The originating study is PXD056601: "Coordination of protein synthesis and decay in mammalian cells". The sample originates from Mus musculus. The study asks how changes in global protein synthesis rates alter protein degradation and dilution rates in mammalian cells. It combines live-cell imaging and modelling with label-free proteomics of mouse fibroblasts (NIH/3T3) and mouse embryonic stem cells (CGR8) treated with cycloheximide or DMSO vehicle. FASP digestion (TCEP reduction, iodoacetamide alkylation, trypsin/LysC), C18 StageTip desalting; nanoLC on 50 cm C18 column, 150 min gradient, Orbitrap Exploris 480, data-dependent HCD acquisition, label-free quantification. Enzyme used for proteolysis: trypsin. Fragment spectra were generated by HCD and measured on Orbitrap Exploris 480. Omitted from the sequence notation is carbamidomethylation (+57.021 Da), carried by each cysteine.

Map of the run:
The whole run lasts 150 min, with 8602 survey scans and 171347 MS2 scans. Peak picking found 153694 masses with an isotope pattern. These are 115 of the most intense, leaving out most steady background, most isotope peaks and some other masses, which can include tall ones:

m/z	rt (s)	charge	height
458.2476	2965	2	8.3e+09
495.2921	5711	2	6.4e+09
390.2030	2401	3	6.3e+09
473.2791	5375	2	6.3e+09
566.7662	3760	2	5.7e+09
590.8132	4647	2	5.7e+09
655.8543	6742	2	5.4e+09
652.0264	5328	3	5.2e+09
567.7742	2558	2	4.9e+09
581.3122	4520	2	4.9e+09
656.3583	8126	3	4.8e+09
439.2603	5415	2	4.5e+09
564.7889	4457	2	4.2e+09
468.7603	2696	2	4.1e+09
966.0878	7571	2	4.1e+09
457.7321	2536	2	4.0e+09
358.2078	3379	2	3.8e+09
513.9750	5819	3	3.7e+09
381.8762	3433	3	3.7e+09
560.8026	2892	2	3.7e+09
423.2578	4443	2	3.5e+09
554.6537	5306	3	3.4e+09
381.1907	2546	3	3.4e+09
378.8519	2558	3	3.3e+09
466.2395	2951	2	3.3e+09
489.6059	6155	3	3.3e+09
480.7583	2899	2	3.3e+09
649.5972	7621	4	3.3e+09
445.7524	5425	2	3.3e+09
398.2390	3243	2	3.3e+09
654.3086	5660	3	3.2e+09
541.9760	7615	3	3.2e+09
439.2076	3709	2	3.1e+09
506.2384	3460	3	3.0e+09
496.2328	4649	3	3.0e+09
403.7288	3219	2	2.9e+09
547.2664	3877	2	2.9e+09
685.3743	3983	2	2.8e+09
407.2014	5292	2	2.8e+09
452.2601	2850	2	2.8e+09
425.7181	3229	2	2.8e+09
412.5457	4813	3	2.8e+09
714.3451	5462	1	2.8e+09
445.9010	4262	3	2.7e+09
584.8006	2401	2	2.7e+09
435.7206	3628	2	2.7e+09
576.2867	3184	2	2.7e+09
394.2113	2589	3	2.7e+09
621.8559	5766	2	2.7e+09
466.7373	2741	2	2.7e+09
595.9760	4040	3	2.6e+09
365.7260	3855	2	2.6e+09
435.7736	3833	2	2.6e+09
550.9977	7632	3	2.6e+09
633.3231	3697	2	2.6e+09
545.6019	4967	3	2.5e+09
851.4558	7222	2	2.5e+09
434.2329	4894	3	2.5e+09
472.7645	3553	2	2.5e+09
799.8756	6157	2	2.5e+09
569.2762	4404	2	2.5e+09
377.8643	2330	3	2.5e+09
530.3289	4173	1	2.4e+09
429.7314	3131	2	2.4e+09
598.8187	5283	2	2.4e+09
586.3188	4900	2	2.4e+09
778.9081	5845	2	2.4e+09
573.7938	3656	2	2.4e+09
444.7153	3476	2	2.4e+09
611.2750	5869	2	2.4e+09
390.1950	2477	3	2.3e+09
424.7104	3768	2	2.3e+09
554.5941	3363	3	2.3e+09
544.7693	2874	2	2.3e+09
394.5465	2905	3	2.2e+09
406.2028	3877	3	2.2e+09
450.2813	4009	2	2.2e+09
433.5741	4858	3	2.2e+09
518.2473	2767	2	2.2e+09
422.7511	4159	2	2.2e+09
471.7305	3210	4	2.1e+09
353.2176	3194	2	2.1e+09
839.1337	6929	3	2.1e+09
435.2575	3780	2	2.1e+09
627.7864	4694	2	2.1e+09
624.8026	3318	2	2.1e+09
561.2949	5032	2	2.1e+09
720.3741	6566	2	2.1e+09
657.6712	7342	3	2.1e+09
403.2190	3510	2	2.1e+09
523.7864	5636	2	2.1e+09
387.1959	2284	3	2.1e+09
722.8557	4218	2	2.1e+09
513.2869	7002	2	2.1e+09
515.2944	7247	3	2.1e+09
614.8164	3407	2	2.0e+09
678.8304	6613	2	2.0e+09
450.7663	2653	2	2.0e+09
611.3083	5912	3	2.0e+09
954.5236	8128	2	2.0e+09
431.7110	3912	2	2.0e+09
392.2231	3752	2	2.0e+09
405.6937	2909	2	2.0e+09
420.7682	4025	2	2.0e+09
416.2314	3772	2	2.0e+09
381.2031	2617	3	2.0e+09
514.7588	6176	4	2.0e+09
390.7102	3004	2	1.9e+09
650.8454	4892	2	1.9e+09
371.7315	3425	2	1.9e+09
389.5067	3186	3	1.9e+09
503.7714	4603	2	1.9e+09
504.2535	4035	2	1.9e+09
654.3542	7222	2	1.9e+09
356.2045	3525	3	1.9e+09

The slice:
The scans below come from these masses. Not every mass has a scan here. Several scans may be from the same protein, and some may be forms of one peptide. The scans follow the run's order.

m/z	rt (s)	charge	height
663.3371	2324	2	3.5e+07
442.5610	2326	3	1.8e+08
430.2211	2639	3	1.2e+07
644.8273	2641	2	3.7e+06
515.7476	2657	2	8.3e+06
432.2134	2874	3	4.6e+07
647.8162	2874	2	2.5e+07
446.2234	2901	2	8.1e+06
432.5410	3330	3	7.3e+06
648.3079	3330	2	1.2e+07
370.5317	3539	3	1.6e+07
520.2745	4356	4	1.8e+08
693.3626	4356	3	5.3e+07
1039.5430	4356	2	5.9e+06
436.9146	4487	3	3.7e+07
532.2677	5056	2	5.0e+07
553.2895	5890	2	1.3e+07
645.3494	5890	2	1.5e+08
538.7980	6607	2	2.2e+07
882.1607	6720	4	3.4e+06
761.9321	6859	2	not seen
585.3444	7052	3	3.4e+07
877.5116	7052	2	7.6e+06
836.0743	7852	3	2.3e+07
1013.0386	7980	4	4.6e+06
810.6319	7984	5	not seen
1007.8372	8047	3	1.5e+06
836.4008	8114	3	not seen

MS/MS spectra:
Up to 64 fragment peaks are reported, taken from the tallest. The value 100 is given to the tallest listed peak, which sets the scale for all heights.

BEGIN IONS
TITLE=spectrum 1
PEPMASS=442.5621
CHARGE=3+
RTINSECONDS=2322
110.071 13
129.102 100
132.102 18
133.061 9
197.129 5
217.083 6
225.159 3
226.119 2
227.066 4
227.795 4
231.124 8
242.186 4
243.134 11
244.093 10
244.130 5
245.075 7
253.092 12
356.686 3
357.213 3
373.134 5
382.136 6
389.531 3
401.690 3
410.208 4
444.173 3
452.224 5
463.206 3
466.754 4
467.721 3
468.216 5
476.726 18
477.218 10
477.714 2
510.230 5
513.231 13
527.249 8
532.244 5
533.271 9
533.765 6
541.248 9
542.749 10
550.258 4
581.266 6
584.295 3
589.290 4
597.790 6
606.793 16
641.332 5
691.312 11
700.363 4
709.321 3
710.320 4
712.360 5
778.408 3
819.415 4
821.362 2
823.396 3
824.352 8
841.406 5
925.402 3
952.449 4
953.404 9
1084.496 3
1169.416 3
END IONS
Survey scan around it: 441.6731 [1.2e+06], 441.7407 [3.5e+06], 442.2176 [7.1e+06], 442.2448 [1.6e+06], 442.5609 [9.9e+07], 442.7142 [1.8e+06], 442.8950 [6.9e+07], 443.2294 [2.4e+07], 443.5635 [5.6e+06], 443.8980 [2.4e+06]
Fragment assignments:
H immonium 110.071
y1 132.102
b2-NH3 225.159
b2 242.186
y2-H2O 243.134
y6++ 356.686
b3 357.213
int. DQE 373.134
int. HDE 382.136
int. DQEA 444.173
int. AKHD 452.224
b8-H2O++ 466.754
y8-NH3++ 476.726
int. KHDE 510.230
y4 513.231
b9++ 533.271
y9++ 542.749
b10++ 597.790
y10++ 606.793
y5 641.332
y6 712.360
y7-H2O 823.396
y7 841.406
y8-NH3 952.449
y9 1084.496
Best hit: LKDQEAKHDEL
Estimated confidence: 0.99

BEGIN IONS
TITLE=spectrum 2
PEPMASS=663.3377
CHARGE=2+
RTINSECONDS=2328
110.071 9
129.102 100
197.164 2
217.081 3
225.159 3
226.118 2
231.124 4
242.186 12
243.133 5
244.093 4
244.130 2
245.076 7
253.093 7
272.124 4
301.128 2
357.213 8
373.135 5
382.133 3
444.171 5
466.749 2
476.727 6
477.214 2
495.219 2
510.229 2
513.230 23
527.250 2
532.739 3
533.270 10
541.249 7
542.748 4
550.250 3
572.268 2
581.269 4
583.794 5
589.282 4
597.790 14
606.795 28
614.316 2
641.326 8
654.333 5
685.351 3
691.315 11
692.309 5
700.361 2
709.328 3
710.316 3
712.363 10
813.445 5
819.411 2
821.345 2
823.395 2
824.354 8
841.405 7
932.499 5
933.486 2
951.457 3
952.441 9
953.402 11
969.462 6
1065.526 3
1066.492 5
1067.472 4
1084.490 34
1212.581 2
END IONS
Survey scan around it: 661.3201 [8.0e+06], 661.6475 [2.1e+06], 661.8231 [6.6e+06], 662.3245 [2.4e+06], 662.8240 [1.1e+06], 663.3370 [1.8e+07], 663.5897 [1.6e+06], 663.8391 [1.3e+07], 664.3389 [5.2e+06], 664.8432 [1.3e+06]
The same neutral mass as scan 1, in a different charge state and at about the same time. Recurring here: scan 1's b10++, y4, y5, y6, y7, y9, y9++ and y10++.
Fragment assignments:
H immonium 110.071
int. DE-CO 217.081
b2-NH3 225.159
b2 242.186
y2-H2O 243.133
int. DQ 244.093
int. KD 244.130
int. DE 245.076
int. HD 253.093
b3 357.213
int. DQE 373.135
int. HDE 382.133
int. DQEA 444.171
b8-H2O++ 466.749
y8-NH3++ 476.727
y4-H2O 495.219
int. KHDE 510.229
y4 513.230
b9++ 533.270
y9++ 542.748
b10-NH3++ 589.282
b10++ 597.790
y10++ 606.795
b5 614.316
y5 641.326
precursor-H2O++ 654.333
b6 685.351
y6 712.363
b7 813.445
y7-H2O 823.395
y7 841.405
b8-H2O 932.499
b8-NH3 933.486
y8-H2O 951.457
y8-NH3 952.441
y8 969.462
b9 1065.526
y9-NH3 1067.472
y9 1084.490
y10 1212.581
Best hit: LKDQEAKHDEL
Estimated confidence: 0.99

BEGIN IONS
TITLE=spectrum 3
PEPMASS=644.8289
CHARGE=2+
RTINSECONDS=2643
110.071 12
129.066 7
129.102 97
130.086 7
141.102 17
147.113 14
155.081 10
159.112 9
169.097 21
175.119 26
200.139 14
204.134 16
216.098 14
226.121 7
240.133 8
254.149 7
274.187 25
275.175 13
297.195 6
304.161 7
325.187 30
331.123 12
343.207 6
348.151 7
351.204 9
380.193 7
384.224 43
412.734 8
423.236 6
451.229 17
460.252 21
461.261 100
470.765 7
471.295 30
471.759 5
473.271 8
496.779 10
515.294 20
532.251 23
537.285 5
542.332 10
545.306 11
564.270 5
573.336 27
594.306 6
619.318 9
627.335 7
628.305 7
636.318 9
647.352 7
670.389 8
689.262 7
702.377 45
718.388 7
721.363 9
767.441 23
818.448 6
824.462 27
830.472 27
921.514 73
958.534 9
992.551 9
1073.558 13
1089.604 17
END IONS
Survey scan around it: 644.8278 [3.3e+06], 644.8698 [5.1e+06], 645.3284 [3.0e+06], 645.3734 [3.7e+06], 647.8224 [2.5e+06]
Fragment assignments:
y1 175.119
b2 216.098
y2 274.187
b3 331.123
y4 460.252
y8-H2O++ 470.765
y9++ 537.285
y5 573.336
y10++ 594.306
precursor-NH3++ 636.318
y6 702.377
y7 830.472
y8 958.534
y9 1073.558
Best hit: TNDQKELGEVR
Estimated confidence: 0.99

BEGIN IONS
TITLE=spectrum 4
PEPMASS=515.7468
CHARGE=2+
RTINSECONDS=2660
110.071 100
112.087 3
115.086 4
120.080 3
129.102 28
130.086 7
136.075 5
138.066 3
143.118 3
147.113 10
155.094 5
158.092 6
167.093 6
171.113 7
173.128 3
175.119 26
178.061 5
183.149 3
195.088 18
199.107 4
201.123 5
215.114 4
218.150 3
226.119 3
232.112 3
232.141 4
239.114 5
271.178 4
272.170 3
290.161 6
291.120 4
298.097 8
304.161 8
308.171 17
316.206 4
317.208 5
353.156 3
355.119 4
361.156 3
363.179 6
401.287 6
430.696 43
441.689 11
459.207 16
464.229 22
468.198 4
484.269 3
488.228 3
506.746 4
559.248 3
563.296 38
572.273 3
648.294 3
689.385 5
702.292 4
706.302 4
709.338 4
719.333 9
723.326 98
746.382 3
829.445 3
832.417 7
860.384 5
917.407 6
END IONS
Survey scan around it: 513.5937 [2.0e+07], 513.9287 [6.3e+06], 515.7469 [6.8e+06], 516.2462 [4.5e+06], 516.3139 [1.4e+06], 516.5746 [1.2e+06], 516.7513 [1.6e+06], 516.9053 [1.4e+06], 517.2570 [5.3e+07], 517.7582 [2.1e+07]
Fragment assignments:
H immonium 110.071
R-NH3 immonium 112.087
a2 143.118
y1-NH3 158.092
int. GH-CO 167.093
b2 171.113
int. VT-CO 173.128
y1 175.119
int. GH 195.088
int. VT 201.123
y2-NH3 215.114
y2 232.141
b3-H2O 290.161
int. HC 298.097
b3 308.171
int. GHC 355.119
int. CVT 361.156
y3 363.179
y7++ 430.696
y8++ 459.207
y4 464.229
b4 468.198
precursor-H2O++ 506.746
y5 563.296
y6-NH3 706.302
y6 723.326
y7 860.384
y8 917.407
Best hit: LGHCVTMGR
Estimated confidence: 0.99

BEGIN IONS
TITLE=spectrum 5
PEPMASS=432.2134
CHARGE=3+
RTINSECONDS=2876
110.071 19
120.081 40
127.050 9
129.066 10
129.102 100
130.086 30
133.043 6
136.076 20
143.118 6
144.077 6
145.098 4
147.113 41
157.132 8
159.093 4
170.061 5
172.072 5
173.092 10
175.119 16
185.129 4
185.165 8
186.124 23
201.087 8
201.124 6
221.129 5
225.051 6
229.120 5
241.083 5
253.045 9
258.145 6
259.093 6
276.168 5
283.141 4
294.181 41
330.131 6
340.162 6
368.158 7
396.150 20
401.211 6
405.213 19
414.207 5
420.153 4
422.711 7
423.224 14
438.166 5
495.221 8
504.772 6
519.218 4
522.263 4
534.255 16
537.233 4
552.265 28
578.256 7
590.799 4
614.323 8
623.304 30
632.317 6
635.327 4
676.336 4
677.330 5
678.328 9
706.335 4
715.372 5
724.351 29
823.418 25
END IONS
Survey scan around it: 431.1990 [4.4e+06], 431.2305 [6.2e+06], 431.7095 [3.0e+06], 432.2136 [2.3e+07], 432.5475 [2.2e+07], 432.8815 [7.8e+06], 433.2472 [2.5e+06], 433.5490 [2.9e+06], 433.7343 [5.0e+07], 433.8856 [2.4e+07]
Fragment assignments:
F immonium 120.081
y1-H2O 129.102
y1-NH3 130.086
a2 144.077
int. TA-CO 145.098
y1 147.113
b2 172.072
int. TA 173.092
int. GK 186.124
int. AE 201.087
int. VT 201.124
int. EE-H2O 241.083
int. EE 259.093
y2-H2O 276.168
y2 294.181
int. AEE 330.131
y3-H2O 405.213
y3 423.224
y9++ 504.772
y4-H2O 534.255
y4 552.265
y11++ 590.799
y5 623.304
y6-H2O 706.335
y6 724.351
y7 823.418
Best hit: NGDGKVTAEEFK
Estimated confidence: 0.99

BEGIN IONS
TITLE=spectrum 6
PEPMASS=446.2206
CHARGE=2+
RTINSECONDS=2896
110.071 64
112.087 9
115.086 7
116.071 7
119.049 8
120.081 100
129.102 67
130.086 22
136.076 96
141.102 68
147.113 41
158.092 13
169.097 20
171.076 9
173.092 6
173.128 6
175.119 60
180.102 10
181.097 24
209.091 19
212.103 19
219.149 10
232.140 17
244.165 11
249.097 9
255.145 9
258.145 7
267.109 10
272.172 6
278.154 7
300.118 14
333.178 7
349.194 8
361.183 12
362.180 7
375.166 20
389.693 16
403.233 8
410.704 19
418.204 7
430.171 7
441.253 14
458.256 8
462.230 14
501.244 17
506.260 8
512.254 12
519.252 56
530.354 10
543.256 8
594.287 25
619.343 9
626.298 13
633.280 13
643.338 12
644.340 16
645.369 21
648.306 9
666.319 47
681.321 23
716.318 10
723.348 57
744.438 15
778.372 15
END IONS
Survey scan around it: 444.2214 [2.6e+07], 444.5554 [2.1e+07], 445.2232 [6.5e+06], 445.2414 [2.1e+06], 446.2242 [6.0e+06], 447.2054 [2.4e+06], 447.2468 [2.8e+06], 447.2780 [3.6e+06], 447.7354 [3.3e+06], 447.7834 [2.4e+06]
Fragment assignments:
y1-H2O 129.102
y1-NH3 130.086
Y immonium 136.076
a2 141.102
y1 147.113
b2 169.097
y2 278.154
y3 349.194
y6++ 362.180
int. PNY 375.166
y7++ 410.704
y4 512.254
b5 543.256
y5 626.298
y6 723.348
Best hit: APPNYAMK
Estimated confidence: 0.99

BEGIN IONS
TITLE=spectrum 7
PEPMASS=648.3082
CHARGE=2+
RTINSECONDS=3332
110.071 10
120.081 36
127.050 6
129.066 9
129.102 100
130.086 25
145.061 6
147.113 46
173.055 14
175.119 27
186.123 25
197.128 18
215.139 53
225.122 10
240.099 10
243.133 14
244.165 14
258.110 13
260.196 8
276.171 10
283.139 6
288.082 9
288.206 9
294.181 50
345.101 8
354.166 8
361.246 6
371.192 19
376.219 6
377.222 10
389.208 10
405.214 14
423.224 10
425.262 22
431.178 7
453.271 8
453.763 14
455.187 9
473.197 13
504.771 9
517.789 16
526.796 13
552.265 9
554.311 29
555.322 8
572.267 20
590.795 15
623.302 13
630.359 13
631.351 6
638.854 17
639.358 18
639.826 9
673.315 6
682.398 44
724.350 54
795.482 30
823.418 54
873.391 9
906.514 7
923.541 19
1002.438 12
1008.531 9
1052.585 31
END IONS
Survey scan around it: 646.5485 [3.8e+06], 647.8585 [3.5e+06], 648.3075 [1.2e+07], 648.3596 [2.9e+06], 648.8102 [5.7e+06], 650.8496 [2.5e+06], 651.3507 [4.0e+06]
Compared with scan 5, the neutral mass is about 0.98 Da heavier. The peaks in common include that scan's y2, y3, y4, y5, y6, y7, y9++ and y11++. Moved by the same mass: scan 5's b2 to 173.055.
Fragment assignments:
F immonium 120.081
y1-H2O 129.102
y1-NH3 130.086
a2 145.061
y1 147.113
b2 173.055
y2-H2O 276.171
b3 288.082
y2 294.181
b4 345.101
y6-NH3++ 354.166
y3-H2O 405.214
y3 423.224
int. TAEE 431.178
b5-H2O 455.187
b5 473.197
y9++ 504.771
y4 552.265
b6 572.267
y11++ 590.795
y5 623.302
b7 673.315
y6 724.350
y7 823.418
b9 873.391
b10 1002.438
y9 1008.531
Best hit: N[+0.9840]GDGKVTAEEFK
Estimated confidence: 0.99

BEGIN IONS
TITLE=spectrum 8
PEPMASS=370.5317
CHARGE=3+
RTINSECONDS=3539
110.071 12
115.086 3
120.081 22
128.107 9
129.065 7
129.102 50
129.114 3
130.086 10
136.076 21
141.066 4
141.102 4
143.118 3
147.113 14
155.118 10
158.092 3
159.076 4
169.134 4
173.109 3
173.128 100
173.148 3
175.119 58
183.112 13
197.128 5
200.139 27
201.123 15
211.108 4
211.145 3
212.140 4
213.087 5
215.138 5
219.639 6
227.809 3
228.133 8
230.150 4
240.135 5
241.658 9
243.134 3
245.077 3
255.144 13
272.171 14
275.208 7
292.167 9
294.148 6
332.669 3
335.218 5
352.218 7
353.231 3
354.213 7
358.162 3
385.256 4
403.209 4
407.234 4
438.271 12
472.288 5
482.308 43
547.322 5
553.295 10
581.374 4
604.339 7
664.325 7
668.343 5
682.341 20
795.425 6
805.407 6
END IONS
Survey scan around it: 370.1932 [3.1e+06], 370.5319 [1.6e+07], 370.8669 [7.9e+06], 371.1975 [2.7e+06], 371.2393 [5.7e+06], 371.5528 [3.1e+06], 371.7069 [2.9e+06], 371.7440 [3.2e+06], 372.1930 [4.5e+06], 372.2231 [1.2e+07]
Fragment assignments:
y1-H2O 129.102
y1-NH3 130.086
Y immonium 136.076
y1 147.113
a2 173.128
b2-H2O 183.112
b2 201.123
y3++ 219.639
y2 275.208
y5-H2O++ 332.669
int. LED 358.162
y3 438.271
y4 553.295
y5-H2O 664.325
y5 682.341
y6 795.425
Best hit: SLNLEDYKK
Estimated confidence: 0.99

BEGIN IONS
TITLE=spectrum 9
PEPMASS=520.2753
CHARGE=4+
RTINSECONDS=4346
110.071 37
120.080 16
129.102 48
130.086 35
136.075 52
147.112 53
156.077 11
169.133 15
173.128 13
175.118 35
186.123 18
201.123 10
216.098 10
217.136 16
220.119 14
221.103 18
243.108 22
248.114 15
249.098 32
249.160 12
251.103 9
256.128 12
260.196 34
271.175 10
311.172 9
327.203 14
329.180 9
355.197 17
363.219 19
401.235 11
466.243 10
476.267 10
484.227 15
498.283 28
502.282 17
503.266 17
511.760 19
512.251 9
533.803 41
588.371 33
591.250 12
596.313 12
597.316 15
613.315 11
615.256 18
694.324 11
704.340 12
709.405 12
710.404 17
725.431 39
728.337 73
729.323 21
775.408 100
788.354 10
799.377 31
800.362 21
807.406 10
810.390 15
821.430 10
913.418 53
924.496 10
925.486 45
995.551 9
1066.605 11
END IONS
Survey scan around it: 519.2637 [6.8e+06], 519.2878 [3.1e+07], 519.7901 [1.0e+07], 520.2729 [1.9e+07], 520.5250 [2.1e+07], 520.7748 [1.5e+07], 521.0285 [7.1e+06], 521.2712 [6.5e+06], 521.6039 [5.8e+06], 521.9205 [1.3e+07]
Fragment assignments:
H immonium 110.071
y1-H2O 129.102
y1-NH3 130.086
y1 147.112
b3++ 201.123
int. GGT 216.098
a2 217.136
int. AGN 243.108
y2 260.196
int. GGTI 329.180
y7++ 363.219
b3 401.235
b4 498.283
y11++ 533.803
y6 588.371
b5 613.315
y7 725.431
b6 728.337
b7 799.377
b8 913.418
y10 995.551
y11 1066.605
Best hit: IMRPDDANVAGNVHGGTILK
Estimated confidence: 0.99

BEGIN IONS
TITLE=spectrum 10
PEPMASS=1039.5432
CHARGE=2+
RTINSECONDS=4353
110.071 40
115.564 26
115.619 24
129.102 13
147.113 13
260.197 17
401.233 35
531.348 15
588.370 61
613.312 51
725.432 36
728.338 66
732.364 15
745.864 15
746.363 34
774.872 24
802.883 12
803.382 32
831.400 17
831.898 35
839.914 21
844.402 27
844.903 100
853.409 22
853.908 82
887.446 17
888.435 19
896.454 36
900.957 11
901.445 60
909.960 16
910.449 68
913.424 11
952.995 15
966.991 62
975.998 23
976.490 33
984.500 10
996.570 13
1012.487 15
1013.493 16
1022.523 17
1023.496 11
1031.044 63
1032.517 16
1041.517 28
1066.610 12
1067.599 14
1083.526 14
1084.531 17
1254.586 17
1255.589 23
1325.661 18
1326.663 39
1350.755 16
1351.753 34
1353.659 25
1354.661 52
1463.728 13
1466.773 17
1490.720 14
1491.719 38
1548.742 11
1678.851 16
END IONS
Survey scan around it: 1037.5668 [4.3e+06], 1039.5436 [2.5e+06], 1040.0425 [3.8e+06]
Same neutral mass as scan 9, at another charge and at about the same time. Shared peaks include that scan's b5, b6, b8, y1, y2, y6, y7 and y11.
Fragment assignments:
H immonium 110.071
y1-H2O 129.102
y1 147.113
y2 260.197
b3 401.233
y5 531.348
y6 588.370
b5 613.312
y7 725.432
b6 728.338
b14++ 745.864
b16++ 802.883
b17-H2O++ 844.402
b17-NH3++ 844.903
b17++ 853.409
b18-H2O++ 900.957
b18-NH3++ 901.445
b18++ 909.960
b8 913.424
a9 984.500
b9 1012.487
b9 isotope 1013.493
precursor-NH3++ 1031.044
y11 1066.610
b10 1083.526
b10 isotope 1084.531
b12 1254.586
b12 isotope 1255.589
a13 1325.661
y14 1350.755
b13 1353.659
b14 1490.720
Best hit: IMRPDDANVAGNVHGGTILK
Estimated confidence: 0.99

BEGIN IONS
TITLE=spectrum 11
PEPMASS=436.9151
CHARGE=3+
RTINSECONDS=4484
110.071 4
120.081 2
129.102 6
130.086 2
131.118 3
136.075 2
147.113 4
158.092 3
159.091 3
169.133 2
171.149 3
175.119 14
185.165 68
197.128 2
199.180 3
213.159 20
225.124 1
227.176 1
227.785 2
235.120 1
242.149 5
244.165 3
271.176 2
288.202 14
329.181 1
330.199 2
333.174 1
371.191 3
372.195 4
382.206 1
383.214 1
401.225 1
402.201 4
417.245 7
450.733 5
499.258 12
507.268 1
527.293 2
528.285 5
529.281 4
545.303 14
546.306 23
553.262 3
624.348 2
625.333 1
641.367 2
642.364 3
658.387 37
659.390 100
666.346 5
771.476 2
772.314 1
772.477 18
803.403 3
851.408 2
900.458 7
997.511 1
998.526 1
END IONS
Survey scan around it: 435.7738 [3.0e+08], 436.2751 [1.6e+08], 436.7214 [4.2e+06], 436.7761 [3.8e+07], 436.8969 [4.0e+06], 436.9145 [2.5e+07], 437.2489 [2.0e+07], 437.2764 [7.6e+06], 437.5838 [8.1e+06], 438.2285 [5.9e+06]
Fragment assignments:
H immonium 110.071
y1-H2O 129.102
y1-NH3 130.086
Y immonium 136.075
y1 147.113
a2 185.165
b2 213.159
y3 333.174
y7++ 402.201
y8++ 450.733
y9++ 499.258
y5 553.262
y6 666.346
y7 803.403
y8 900.458
y9 997.511
Best hit: IVVPPHLGYGEK
Estimated confidence: 0.99

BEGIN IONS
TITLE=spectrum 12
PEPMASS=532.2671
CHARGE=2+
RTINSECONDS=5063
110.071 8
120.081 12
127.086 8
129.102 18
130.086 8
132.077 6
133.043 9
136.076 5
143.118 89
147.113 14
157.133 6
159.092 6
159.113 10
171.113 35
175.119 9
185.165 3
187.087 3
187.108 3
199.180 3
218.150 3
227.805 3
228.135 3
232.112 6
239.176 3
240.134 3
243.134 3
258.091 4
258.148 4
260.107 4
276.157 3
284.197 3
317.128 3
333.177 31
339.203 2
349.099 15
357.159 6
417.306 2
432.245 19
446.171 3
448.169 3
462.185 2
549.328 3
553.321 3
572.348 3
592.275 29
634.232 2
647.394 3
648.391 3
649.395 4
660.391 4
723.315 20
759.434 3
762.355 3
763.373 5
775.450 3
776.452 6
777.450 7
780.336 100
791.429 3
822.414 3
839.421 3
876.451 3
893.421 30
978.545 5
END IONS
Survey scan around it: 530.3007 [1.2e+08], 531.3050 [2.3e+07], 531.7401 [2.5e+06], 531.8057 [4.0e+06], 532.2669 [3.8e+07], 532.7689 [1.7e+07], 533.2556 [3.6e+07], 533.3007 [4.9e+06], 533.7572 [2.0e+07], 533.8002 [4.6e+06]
Fragment assignments:
y1-H2O 129.102
y1-NH3 130.086
C(cam) immonium 133.043
a2 143.118
y1 147.113
b2 171.113
int. CV-CO 232.112
y2-H2O 258.148
int. CV 260.107
y2 276.157
b3 284.197
int. CVG 317.128
y3 333.177
int. GMC 349.099
y4 432.245
int. CVGE 446.171
int. GMCV 448.169
int. LGMC 462.185
y5 592.275
y6 723.315
y7 780.336
y8 893.421
Best hit: GLLGMCVGEK
Estimated confidence: 0.99

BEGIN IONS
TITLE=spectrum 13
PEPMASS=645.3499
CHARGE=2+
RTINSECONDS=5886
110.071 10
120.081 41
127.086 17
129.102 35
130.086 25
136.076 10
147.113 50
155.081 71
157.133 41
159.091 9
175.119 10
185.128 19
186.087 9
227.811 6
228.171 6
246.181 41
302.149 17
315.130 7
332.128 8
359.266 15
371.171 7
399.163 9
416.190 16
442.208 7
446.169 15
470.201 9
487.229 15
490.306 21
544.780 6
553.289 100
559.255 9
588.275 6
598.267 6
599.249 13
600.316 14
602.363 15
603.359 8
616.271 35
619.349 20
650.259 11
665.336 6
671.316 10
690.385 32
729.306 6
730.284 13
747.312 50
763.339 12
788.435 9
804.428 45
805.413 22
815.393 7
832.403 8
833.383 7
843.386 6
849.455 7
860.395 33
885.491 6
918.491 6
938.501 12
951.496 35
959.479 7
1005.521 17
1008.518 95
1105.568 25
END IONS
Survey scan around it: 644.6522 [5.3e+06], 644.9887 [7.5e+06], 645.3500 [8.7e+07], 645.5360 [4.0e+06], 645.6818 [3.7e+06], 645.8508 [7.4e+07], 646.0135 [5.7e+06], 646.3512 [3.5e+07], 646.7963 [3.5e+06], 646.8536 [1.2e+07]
Fragment assignments:
F immonium 120.081
int. PG-CO 127.086
y1-H2O 129.102
y1-NH3 130.086
y1 147.113
int. PG 155.081
a2 157.133
b2 185.128
int. NA 186.087
y2-H2O 228.171
y2 246.181
int. PGF 302.149
int. NAE 315.130
int. AEM 332.128
y3 359.266
int. PGFN 416.190
int. NAEM 446.169
int. PGFNA 487.229
y4 490.306
y10-NH3++ 544.780
y10++ 553.289
b6 600.316
int. PGFNAE 616.271
y5 619.349
y6 690.385
y7 804.428
y8 951.496
y9 1008.518
y10 1105.568
Best hit: LAPGFNAEMIVK
Estimated confidence: 0.99

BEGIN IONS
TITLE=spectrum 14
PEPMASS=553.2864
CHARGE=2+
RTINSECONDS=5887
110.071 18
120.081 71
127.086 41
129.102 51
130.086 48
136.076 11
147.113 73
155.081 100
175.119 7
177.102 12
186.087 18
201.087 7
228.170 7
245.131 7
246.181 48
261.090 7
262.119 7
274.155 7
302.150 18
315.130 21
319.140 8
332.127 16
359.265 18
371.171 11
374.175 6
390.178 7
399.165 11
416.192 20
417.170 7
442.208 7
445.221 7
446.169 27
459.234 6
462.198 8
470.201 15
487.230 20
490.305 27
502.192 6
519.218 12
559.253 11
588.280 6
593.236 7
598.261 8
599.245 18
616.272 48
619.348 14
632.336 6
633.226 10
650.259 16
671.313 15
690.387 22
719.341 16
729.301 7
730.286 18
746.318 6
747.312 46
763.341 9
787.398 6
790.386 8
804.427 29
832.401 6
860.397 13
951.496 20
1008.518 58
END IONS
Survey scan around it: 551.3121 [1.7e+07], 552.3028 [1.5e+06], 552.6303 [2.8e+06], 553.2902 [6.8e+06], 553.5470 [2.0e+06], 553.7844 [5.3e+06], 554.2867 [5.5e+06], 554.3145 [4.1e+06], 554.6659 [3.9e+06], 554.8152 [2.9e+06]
Relative to scan 13, the neutral mass is about 184.13 Da lighter. The two peak together, so the shorter may have broken off the longer in the ion source. The peaks in common include scan 13's y2, y3, y4, y5, y6, y7, y8 and y9. Moved by the same mass: that scan's b6 to 416.192 (b4 here).
Fragment assignments:
F immonium 120.081
a2 127.086
y1-H2O 129.102
y1-NH3 130.086
y1 147.113
b2 155.081
int. NA 186.087
int. AE 201.087
y2-H2O 228.170
int. MI 245.131
y2 246.181
int. EM 261.090
int. FN 262.119
a3 274.155
b3 302.150
int. NAE 315.130
int. GFN 319.140
int. AEM 332.127
y3 359.265
int. EMI 374.175
int. GFNA 390.178
b4-NH3 399.165
b4 416.192
int. NAEM 446.169
a5 459.234
int. FNAE 462.198
b5-NH3 470.201
b5 487.230
y4 490.305
a6 588.280
b6-H2O 598.261
b6-NH3 599.245
b6 616.272
y5 619.348
y6 690.387
b7-H2O 729.301
b7-NH3 730.286
b7 747.312
y7-NH3 787.398
y7 804.427
a8 832.401
b8 860.397
y8 951.496
y9 1008.518
Best hit: PGFNAEMIVK
Estimated confidence: 0.99

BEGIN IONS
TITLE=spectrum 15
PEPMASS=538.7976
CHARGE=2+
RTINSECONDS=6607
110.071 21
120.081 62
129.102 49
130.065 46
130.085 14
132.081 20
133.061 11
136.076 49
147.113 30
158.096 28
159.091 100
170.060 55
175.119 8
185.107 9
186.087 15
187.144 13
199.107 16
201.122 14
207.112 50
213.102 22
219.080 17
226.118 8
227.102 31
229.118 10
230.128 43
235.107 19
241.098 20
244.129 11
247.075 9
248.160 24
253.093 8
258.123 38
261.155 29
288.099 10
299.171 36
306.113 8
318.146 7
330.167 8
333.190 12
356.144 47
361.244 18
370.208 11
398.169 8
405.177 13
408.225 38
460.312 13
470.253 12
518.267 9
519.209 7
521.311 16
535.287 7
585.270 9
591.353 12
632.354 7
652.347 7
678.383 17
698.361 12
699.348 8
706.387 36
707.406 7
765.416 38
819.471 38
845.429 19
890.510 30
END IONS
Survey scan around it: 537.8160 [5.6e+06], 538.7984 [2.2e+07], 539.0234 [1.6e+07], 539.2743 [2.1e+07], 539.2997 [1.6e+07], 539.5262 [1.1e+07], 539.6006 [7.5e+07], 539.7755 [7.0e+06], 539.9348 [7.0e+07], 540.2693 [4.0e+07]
Fragment assignments:
F immonium 120.081
y1-H2O 129.102
y1-NH3 130.085
y1 147.113
W immonium 159.091
a2 230.128
y2-NH3 244.129
b2 258.123
y2 261.155
int. LGQ 299.171
int. ALGQ 370.208
y3 408.225
y4 521.311
b6-NH3 652.347
y6 706.387
y7 819.471
y8 890.510
Best hit: WALGQIFNK
Estimated confidence: 0.99
Another precursor seems to contribute: SFYPEEVSSMVLTK [z=3] - b2 235.107, y2 248.160, y3 361.244, b3 398.169, y4 460.312, y5 591.353, y6 678.383, y7 765.416

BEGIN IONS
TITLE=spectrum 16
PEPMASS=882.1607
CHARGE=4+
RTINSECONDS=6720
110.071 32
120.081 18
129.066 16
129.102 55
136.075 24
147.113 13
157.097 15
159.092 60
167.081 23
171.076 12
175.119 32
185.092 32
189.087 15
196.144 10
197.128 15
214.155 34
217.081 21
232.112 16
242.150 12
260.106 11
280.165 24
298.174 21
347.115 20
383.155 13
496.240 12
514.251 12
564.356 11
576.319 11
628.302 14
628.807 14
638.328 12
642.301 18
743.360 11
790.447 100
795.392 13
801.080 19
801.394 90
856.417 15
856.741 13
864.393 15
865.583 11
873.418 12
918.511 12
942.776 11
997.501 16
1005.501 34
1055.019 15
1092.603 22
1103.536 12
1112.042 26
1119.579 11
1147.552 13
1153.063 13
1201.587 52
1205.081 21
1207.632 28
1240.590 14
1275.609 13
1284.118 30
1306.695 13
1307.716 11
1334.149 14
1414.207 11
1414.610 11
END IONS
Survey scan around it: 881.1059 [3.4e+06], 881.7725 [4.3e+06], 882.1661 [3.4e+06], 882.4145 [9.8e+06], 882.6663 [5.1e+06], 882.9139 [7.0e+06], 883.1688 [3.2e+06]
Fragment assignments:
Y immonium 136.075
W immonium 159.092
y1 175.119
a2 189.087
b2 217.081
int. PSL-H2O 280.165
int. PSL 298.174
b4-H2O 383.155
b5-H2O 496.240
b5 514.251
y4 564.356
int. PSLWCV 743.360
y6 790.447
y22+++ 856.417
y24+++ 942.776
y17++ 997.501
y18++ 1055.019
y9 1092.603
y19-NH3++ 1103.536
y19++ 1112.042
y20++ 1205.081
y10 1207.632
y21++ 1240.590
y22-NH3++ 1275.609
y22++ 1284.118
y11 1306.695
Best hit: TDPSLWCVSAWNDNGKEQMVDSSKPELLYR
Estimated confidence: 0.99

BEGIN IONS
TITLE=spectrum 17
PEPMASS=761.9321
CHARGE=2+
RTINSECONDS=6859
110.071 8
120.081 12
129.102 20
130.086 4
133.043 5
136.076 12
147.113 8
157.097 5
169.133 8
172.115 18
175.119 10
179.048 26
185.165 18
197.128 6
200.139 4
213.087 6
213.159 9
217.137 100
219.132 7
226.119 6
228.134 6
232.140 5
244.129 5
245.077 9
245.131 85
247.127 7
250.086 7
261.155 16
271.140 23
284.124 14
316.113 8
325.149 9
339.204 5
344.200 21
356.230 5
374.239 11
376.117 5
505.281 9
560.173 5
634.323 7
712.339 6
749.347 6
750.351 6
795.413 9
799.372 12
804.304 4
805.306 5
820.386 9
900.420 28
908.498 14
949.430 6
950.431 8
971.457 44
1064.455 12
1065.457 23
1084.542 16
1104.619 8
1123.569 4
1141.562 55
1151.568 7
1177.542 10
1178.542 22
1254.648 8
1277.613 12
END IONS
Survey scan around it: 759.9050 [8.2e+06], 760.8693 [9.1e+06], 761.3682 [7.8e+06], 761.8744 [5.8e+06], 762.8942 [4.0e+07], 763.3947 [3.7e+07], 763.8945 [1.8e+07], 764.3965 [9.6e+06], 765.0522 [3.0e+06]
Fragment assignments:
y1-H2O 129.102
y1-NH3 130.086
y1 147.113
y2-H2O 200.139
b2 213.087
b3 284.124
Best hit: DPAVQAAILAQLNAK
Estimated confidence: 0.60
Another precursor seems to contribute: VGNLGLATSFFNER [z=2] - b2 157.097, y1 175.119, b3 271.140, y5 712.339, y6 799.372, y7 900.420, y8 971.457, y9 1084.542, y10 1141.562, y11 1254.648

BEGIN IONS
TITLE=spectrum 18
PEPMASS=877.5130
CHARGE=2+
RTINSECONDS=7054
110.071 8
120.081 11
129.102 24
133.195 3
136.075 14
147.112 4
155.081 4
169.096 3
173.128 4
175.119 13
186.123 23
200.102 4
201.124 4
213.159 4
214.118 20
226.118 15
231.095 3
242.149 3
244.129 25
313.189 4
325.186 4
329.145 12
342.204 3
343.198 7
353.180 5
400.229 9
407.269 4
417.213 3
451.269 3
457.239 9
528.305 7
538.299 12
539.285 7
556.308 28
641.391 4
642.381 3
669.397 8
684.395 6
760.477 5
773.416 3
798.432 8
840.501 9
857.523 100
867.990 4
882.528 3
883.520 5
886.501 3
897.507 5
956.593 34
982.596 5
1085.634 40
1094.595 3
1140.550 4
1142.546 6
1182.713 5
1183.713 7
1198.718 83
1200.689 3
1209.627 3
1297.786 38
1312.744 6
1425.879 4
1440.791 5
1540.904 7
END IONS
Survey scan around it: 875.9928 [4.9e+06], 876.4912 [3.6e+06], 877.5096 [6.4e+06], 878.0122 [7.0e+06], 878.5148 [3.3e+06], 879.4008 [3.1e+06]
Fragment assignments:
Y immonium 136.075
y1 175.119
a2 186.123
int. VL 213.159
b2 214.118
int. DK 244.129
b3 329.145
int. VLE 342.204
int. VDK 343.198
y3 451.269
b4 457.239
b5-H2O 538.299
b5-NH3 539.285
b5 556.308
b6 669.397
y6 760.477
b7 798.432
y7-NH3 840.501
y7 857.523
b8 897.507
y8 956.593
y9 1085.634
y10 1198.718
y11 1297.786
y12 1425.879
y13 1540.904
Best hit: NVDKVLEVPPIVYLR
Estimated confidence: 0.99

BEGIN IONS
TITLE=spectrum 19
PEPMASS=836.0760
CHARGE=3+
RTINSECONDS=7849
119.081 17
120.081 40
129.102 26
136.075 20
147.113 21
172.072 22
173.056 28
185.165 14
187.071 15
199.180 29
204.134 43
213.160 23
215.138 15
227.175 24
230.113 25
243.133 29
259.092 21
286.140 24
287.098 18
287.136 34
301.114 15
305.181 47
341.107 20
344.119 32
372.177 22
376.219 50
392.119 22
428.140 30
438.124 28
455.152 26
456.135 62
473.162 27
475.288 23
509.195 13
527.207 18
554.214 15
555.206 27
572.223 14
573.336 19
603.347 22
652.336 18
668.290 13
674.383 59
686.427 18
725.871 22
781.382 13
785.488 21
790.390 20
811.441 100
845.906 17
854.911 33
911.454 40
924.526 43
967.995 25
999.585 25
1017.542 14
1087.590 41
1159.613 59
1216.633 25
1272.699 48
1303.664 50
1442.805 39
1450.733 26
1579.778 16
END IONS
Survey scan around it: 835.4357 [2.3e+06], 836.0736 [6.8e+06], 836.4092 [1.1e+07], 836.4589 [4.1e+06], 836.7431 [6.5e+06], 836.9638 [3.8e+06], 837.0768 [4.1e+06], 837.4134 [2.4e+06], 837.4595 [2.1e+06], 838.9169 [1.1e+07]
Fragment assignments:
F immonium 120.081
y1-H2O 129.102
Y immonium 136.075
y1 147.113
int. GN 172.072
b2 173.056
int. VL-CO 185.165
int. GE 187.071
int. LL-CO 199.180
y2 204.134
int. VL 213.160
int. LE-CO 215.138
int. LL 227.175
int. ATG 230.113
int. LE 243.133
int. EE 259.092
int. GEV 286.140
b3 287.098
int. NGE 301.114
y3 305.181
b4 344.119
int. LEE 372.177
y4 376.219
b5-H2O 455.152
b5-NH3 456.135
b5 473.162
y5 475.288
b6-H2O 554.214
b6-NH3 555.206
y6 603.347
y12++ 652.336
b7-NH3 668.290
y7 674.383
y13++ 725.871
y14++ 790.390
y8 811.441
y15-H2O++ 845.906
y15++ 854.911
y16++ 911.454
y9 924.526
y17++ 967.995
y10 1087.590
y11 1216.633
y12 1303.664
y13 1450.733
y14 1579.778
Best hit: DGNGEVLLEEFSEYIHAQVATGK
Estimated confidence: 0.99

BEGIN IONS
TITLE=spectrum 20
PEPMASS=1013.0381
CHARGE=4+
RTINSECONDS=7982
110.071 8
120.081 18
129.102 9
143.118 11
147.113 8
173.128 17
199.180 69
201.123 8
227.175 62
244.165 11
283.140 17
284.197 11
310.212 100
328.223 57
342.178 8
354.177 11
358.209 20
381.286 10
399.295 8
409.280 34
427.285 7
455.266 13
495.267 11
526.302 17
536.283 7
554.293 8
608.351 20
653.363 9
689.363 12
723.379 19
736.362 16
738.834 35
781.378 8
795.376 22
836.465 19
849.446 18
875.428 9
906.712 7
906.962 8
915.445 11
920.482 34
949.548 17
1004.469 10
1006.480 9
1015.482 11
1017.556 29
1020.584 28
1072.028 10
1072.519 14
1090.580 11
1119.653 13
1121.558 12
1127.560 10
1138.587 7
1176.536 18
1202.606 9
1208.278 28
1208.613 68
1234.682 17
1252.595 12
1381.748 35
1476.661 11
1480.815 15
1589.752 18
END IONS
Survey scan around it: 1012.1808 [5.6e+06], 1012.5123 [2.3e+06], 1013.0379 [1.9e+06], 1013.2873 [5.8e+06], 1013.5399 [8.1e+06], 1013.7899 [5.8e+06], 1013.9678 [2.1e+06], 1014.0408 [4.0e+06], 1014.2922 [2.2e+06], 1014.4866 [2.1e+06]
Fragment assignments:
H immonium 110.071
F immonium 120.081
y1-H2O 129.102
y1 147.113
int. TV-CO 173.128
a2 199.180
int. TV 201.123
b2 227.175
y2 244.165
int. PGQ 283.140
int. VAL 284.197
b3-H2O 310.212
b3 328.223
int. PGQA 354.177
y3 358.209
b4-H2O 409.280
int. PPFL 455.266
y4 495.267
int. PPFLA 526.302
int. PGQASL 554.293
y5 608.351
int. PPFLAY 689.363
y6 723.379
y7 836.465
y8 949.548
y19++ 1017.556
y9 1020.584
y10 1119.653
y34+++ 1208.278
y34+++ isotope 1208.613
y11 1234.682
y12 1381.748
y13 1480.815
Best hit: IITVPPFLAYGEEGDGKDIPGQASLVFDVALLDLHNPK
Estimated confidence: 0.90

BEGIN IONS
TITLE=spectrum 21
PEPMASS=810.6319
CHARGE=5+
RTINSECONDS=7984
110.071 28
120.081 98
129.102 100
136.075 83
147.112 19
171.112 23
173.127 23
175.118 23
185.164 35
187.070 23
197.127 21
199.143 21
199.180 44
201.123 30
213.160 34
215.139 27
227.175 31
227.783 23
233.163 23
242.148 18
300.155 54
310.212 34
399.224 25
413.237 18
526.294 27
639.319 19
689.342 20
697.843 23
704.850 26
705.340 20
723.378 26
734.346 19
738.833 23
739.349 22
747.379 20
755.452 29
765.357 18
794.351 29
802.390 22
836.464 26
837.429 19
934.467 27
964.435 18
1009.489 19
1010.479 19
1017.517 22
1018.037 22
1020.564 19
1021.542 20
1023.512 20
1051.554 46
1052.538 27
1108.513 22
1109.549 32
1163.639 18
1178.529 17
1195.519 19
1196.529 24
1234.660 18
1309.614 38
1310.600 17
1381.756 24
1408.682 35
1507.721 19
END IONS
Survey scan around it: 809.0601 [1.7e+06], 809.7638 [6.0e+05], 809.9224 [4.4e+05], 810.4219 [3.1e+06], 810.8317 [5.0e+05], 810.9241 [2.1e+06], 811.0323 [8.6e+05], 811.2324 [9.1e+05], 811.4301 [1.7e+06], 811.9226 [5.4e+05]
Same neutral mass as scan 20, at another charge and at about the same time. The peaks in common include scan 20's b2, y1, y6, y7, y9, y11 and y12.
Fragment assignments:
H immonium 110.071
F immonium 120.081
y1-H2O 129.102
Y immonium 136.075
y1 147.112
a2 199.180
b2 227.175
b3-H2O 310.212
int. DVAL 399.224
int. ALLD 413.237
y6 723.378
y7 836.464
y9 1020.564
y11 1234.660
y12 1381.756
Best hit: IITVPPFLAYGEEGDGKDIPGQASLVFDVALLDLHNPK
Estimated confidence: 0.60

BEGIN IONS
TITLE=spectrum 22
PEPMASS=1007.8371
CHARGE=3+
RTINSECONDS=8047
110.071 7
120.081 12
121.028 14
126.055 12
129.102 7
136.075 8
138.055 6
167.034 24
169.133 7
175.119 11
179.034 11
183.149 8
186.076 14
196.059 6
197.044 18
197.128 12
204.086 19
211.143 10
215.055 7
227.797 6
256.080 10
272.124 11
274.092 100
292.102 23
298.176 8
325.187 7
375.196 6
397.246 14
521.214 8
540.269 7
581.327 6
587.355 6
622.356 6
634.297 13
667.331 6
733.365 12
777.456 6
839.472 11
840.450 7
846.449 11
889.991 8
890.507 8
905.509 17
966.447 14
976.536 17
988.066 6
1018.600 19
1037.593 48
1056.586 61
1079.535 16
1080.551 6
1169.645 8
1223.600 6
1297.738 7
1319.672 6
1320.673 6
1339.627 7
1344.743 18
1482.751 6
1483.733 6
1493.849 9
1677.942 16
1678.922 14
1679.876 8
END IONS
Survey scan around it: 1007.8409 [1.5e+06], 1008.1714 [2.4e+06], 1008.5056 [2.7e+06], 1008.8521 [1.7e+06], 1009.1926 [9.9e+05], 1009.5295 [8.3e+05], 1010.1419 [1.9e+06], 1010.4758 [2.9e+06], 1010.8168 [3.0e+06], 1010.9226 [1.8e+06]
Fragment assignments:
ox HexNAc fragment 138.055
a2 169.133
y1 175.119
int. IP-CO 183.149
ox HexNAc-H2O 186.076
b2 197.128
ox HexNAc 204.086
int. IP 211.143
ox NeuAc-H2O 274.092
ox NeuAc 292.102
int. PVT 298.176
int. PVQ 325.187
b4 397.246
y4 521.214
b6 581.327
int. PSPVQI 622.356
y5 634.297
y6 733.365
b8 777.456
y15++ 839.472
y7 846.449
y16++ 889.991
b9 905.509
y18++ 988.066
b10 1018.600
Y0++ 1037.593
y9 1056.586
y11 1297.738
y13 1493.849
y15 1677.942
Best hit: VPVTPSPVQIPILVIACDR with O-linked sugar of composition HexNAc1Hex1NeuAc2 (+947.323 Da) (unlocalised)
Estimated confidence: 0.90

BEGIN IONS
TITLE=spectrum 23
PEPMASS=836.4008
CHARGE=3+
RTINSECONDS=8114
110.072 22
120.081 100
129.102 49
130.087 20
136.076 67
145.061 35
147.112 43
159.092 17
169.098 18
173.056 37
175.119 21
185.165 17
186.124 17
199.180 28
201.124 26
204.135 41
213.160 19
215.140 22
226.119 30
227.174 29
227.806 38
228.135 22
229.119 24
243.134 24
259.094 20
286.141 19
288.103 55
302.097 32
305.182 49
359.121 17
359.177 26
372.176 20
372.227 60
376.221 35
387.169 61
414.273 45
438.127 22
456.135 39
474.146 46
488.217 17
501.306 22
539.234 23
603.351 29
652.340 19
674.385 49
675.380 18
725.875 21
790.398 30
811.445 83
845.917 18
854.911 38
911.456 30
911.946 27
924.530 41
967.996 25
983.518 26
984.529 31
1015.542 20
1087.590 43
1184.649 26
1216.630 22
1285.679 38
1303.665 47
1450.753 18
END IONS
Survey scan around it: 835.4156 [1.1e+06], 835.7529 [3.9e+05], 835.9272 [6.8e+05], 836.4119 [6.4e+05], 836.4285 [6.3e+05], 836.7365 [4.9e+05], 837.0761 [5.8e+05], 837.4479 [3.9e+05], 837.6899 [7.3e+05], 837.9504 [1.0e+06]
Against scan 19, the neutral mass is about 0.97 Da heavier. Recurring here: that scan's y12, y12++, y13, y13++, y14++, y15++, y16++ and y17++. Moved by the same mass: that scan's b5 to 474.146.
Fragment assignments:
H immonium 110.072
F immonium 120.081
y1-H2O 129.102
y1-NH3 130.087
Y immonium 136.076
a2 145.061
y1 147.112
b2 173.056
int. VL-CO 185.165
y2-H2O 186.124
int. LL-CO 199.180
int. EV-CO 201.124
y2 204.135
int. VL 213.160
int. LE-CO 215.140
int. LL 227.174
int. QV 228.135
int. EV 229.119
int. LE 243.134
int. EE 259.094
int. GEV 286.141
int. N[+0.9840]GE 302.097
y3 305.182
int. GN[+0.9840]GE 359.121
int. LEE 372.176
y4 376.221
b5-H2O 456.135
b5 474.146
y6 603.351
y12++ 652.340
y7 674.385
y13++ 725.875
y14++ 790.398
y8 811.445
y15-H2O++ 845.917
y15++ 854.911
y16++ 911.456
y9 924.530
y17++ 967.996
y10 1087.590
y11 1216.630
y12 1303.665
y13 1450.753
Best hit: DGN[+0.9840]GEVLLEEFSEYIHAQVATGK
Estimated confidence: 0.95

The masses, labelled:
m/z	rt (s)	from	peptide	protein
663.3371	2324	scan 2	LKDQEAKHDEL	Fkbp9
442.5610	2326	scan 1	LKDQEAKHDEL	Fkbp9
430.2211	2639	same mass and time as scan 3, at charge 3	TNDQKELGEVR	Mgat1
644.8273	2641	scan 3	TNDQKELGEVR	Mgat1
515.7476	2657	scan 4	LGHCVTMGR	Acot7
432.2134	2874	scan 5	NGDGKVTAEEFK	Fkbp9
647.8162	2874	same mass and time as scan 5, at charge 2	NGDGKVTAEEFK	Fkbp9
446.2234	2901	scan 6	APPNYAMK	Rtf1
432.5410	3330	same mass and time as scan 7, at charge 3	N[+0.9840]GDGKVTAEEFK	Fkbp9
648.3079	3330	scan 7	N[+0.9840]GDGKVTAEEFK	Fkbp9
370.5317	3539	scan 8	SLNLEDYKK	Rtf1
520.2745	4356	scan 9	IMRPDDANVAGNVHGGTILK	Acot7
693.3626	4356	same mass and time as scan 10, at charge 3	IMRPDDANVAGNVHGGTILK	Acot7
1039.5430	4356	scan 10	IMRPDDANVAGNVHGGTILK	Acot7
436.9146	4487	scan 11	IVVPPHLGYGEK	Fkbp9
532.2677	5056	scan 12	GLLGMCVGEK	Fkbp9
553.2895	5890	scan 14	PGFNAEMIVK	Fkbp9
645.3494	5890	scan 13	LAPGFNAEMIVK	Fkbp9
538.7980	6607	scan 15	WALGQIFNK	Mgat1
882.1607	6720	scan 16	TDPSLWCVSAWNDNGKEQMVDSSKPELLYR	Mgat1
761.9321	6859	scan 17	DPAVQAAILAQLNAK (uncertain)	Rtf1, if the peptide is right
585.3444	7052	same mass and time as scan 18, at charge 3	NVDKVLEVPPIVYLR	Acot7
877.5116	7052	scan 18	NVDKVLEVPPIVYLR	Acot7
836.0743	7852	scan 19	DGNGEVLLEEFSEYIHAQVATGK	Fkbp9
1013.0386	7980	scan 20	IITVPPFLAYGEEGDGKDIPGQASLVFDVALLDLHNPK	Fkbp9
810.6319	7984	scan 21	IITVPPFLAYGEEGDGKDIPGQASLVFDVALLDLHNPK (uncertain)	Fkbp9, if the peptide is right
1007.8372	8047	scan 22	VPVTPSPVQIPILVIACDR + O-linked sugar of composition HexNAc1Hex1NeuAc2 (+947.323 Da) (site open)	Mgat1
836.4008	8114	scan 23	DGN[+0.9840]GEVLLEEFSEYIHAQVATGK	Fkbp9

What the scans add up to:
- Scans 1, 2, 5, 7, 11, 12, 13, 14, 19, 20 and 23: 8 peptides of Peptidyl-prolyl cis-trans isomerase FKBP9 (Fkbp9, Q9Z247). These scans cover residues 209-218, 220-257, 333-344, 503-525, 528-539 and 548-570 of its 570 residues. Scan 21 may belong here too.
- Scans 3, 15, 16 and 22: 4 peptides of Alpha-1,3-mannosyl-glycoprotein 2-beta-N-acetylglucosaminyltransferase (Mgat1, P27808). These scans cover residues 99-117, 193-201, 233-262 and 377-387 of its 447 residues.
- Scans 4, 9, 10 and 18: 3 peptides of Cytosolic acyl coenzyme A thioester hydrolase (Acot7, Q91V12). These scans cover residues 51-79 and 170-184 of its 381 residues.
- Scans 6 and 8: 2 peptides of RNA polymerase-associated protein RTF1 homolog (Rtf1, A2AQ19). These scans cover residues 510-517 and 702-710 of its 715 residues. Scan 17 may belong here too.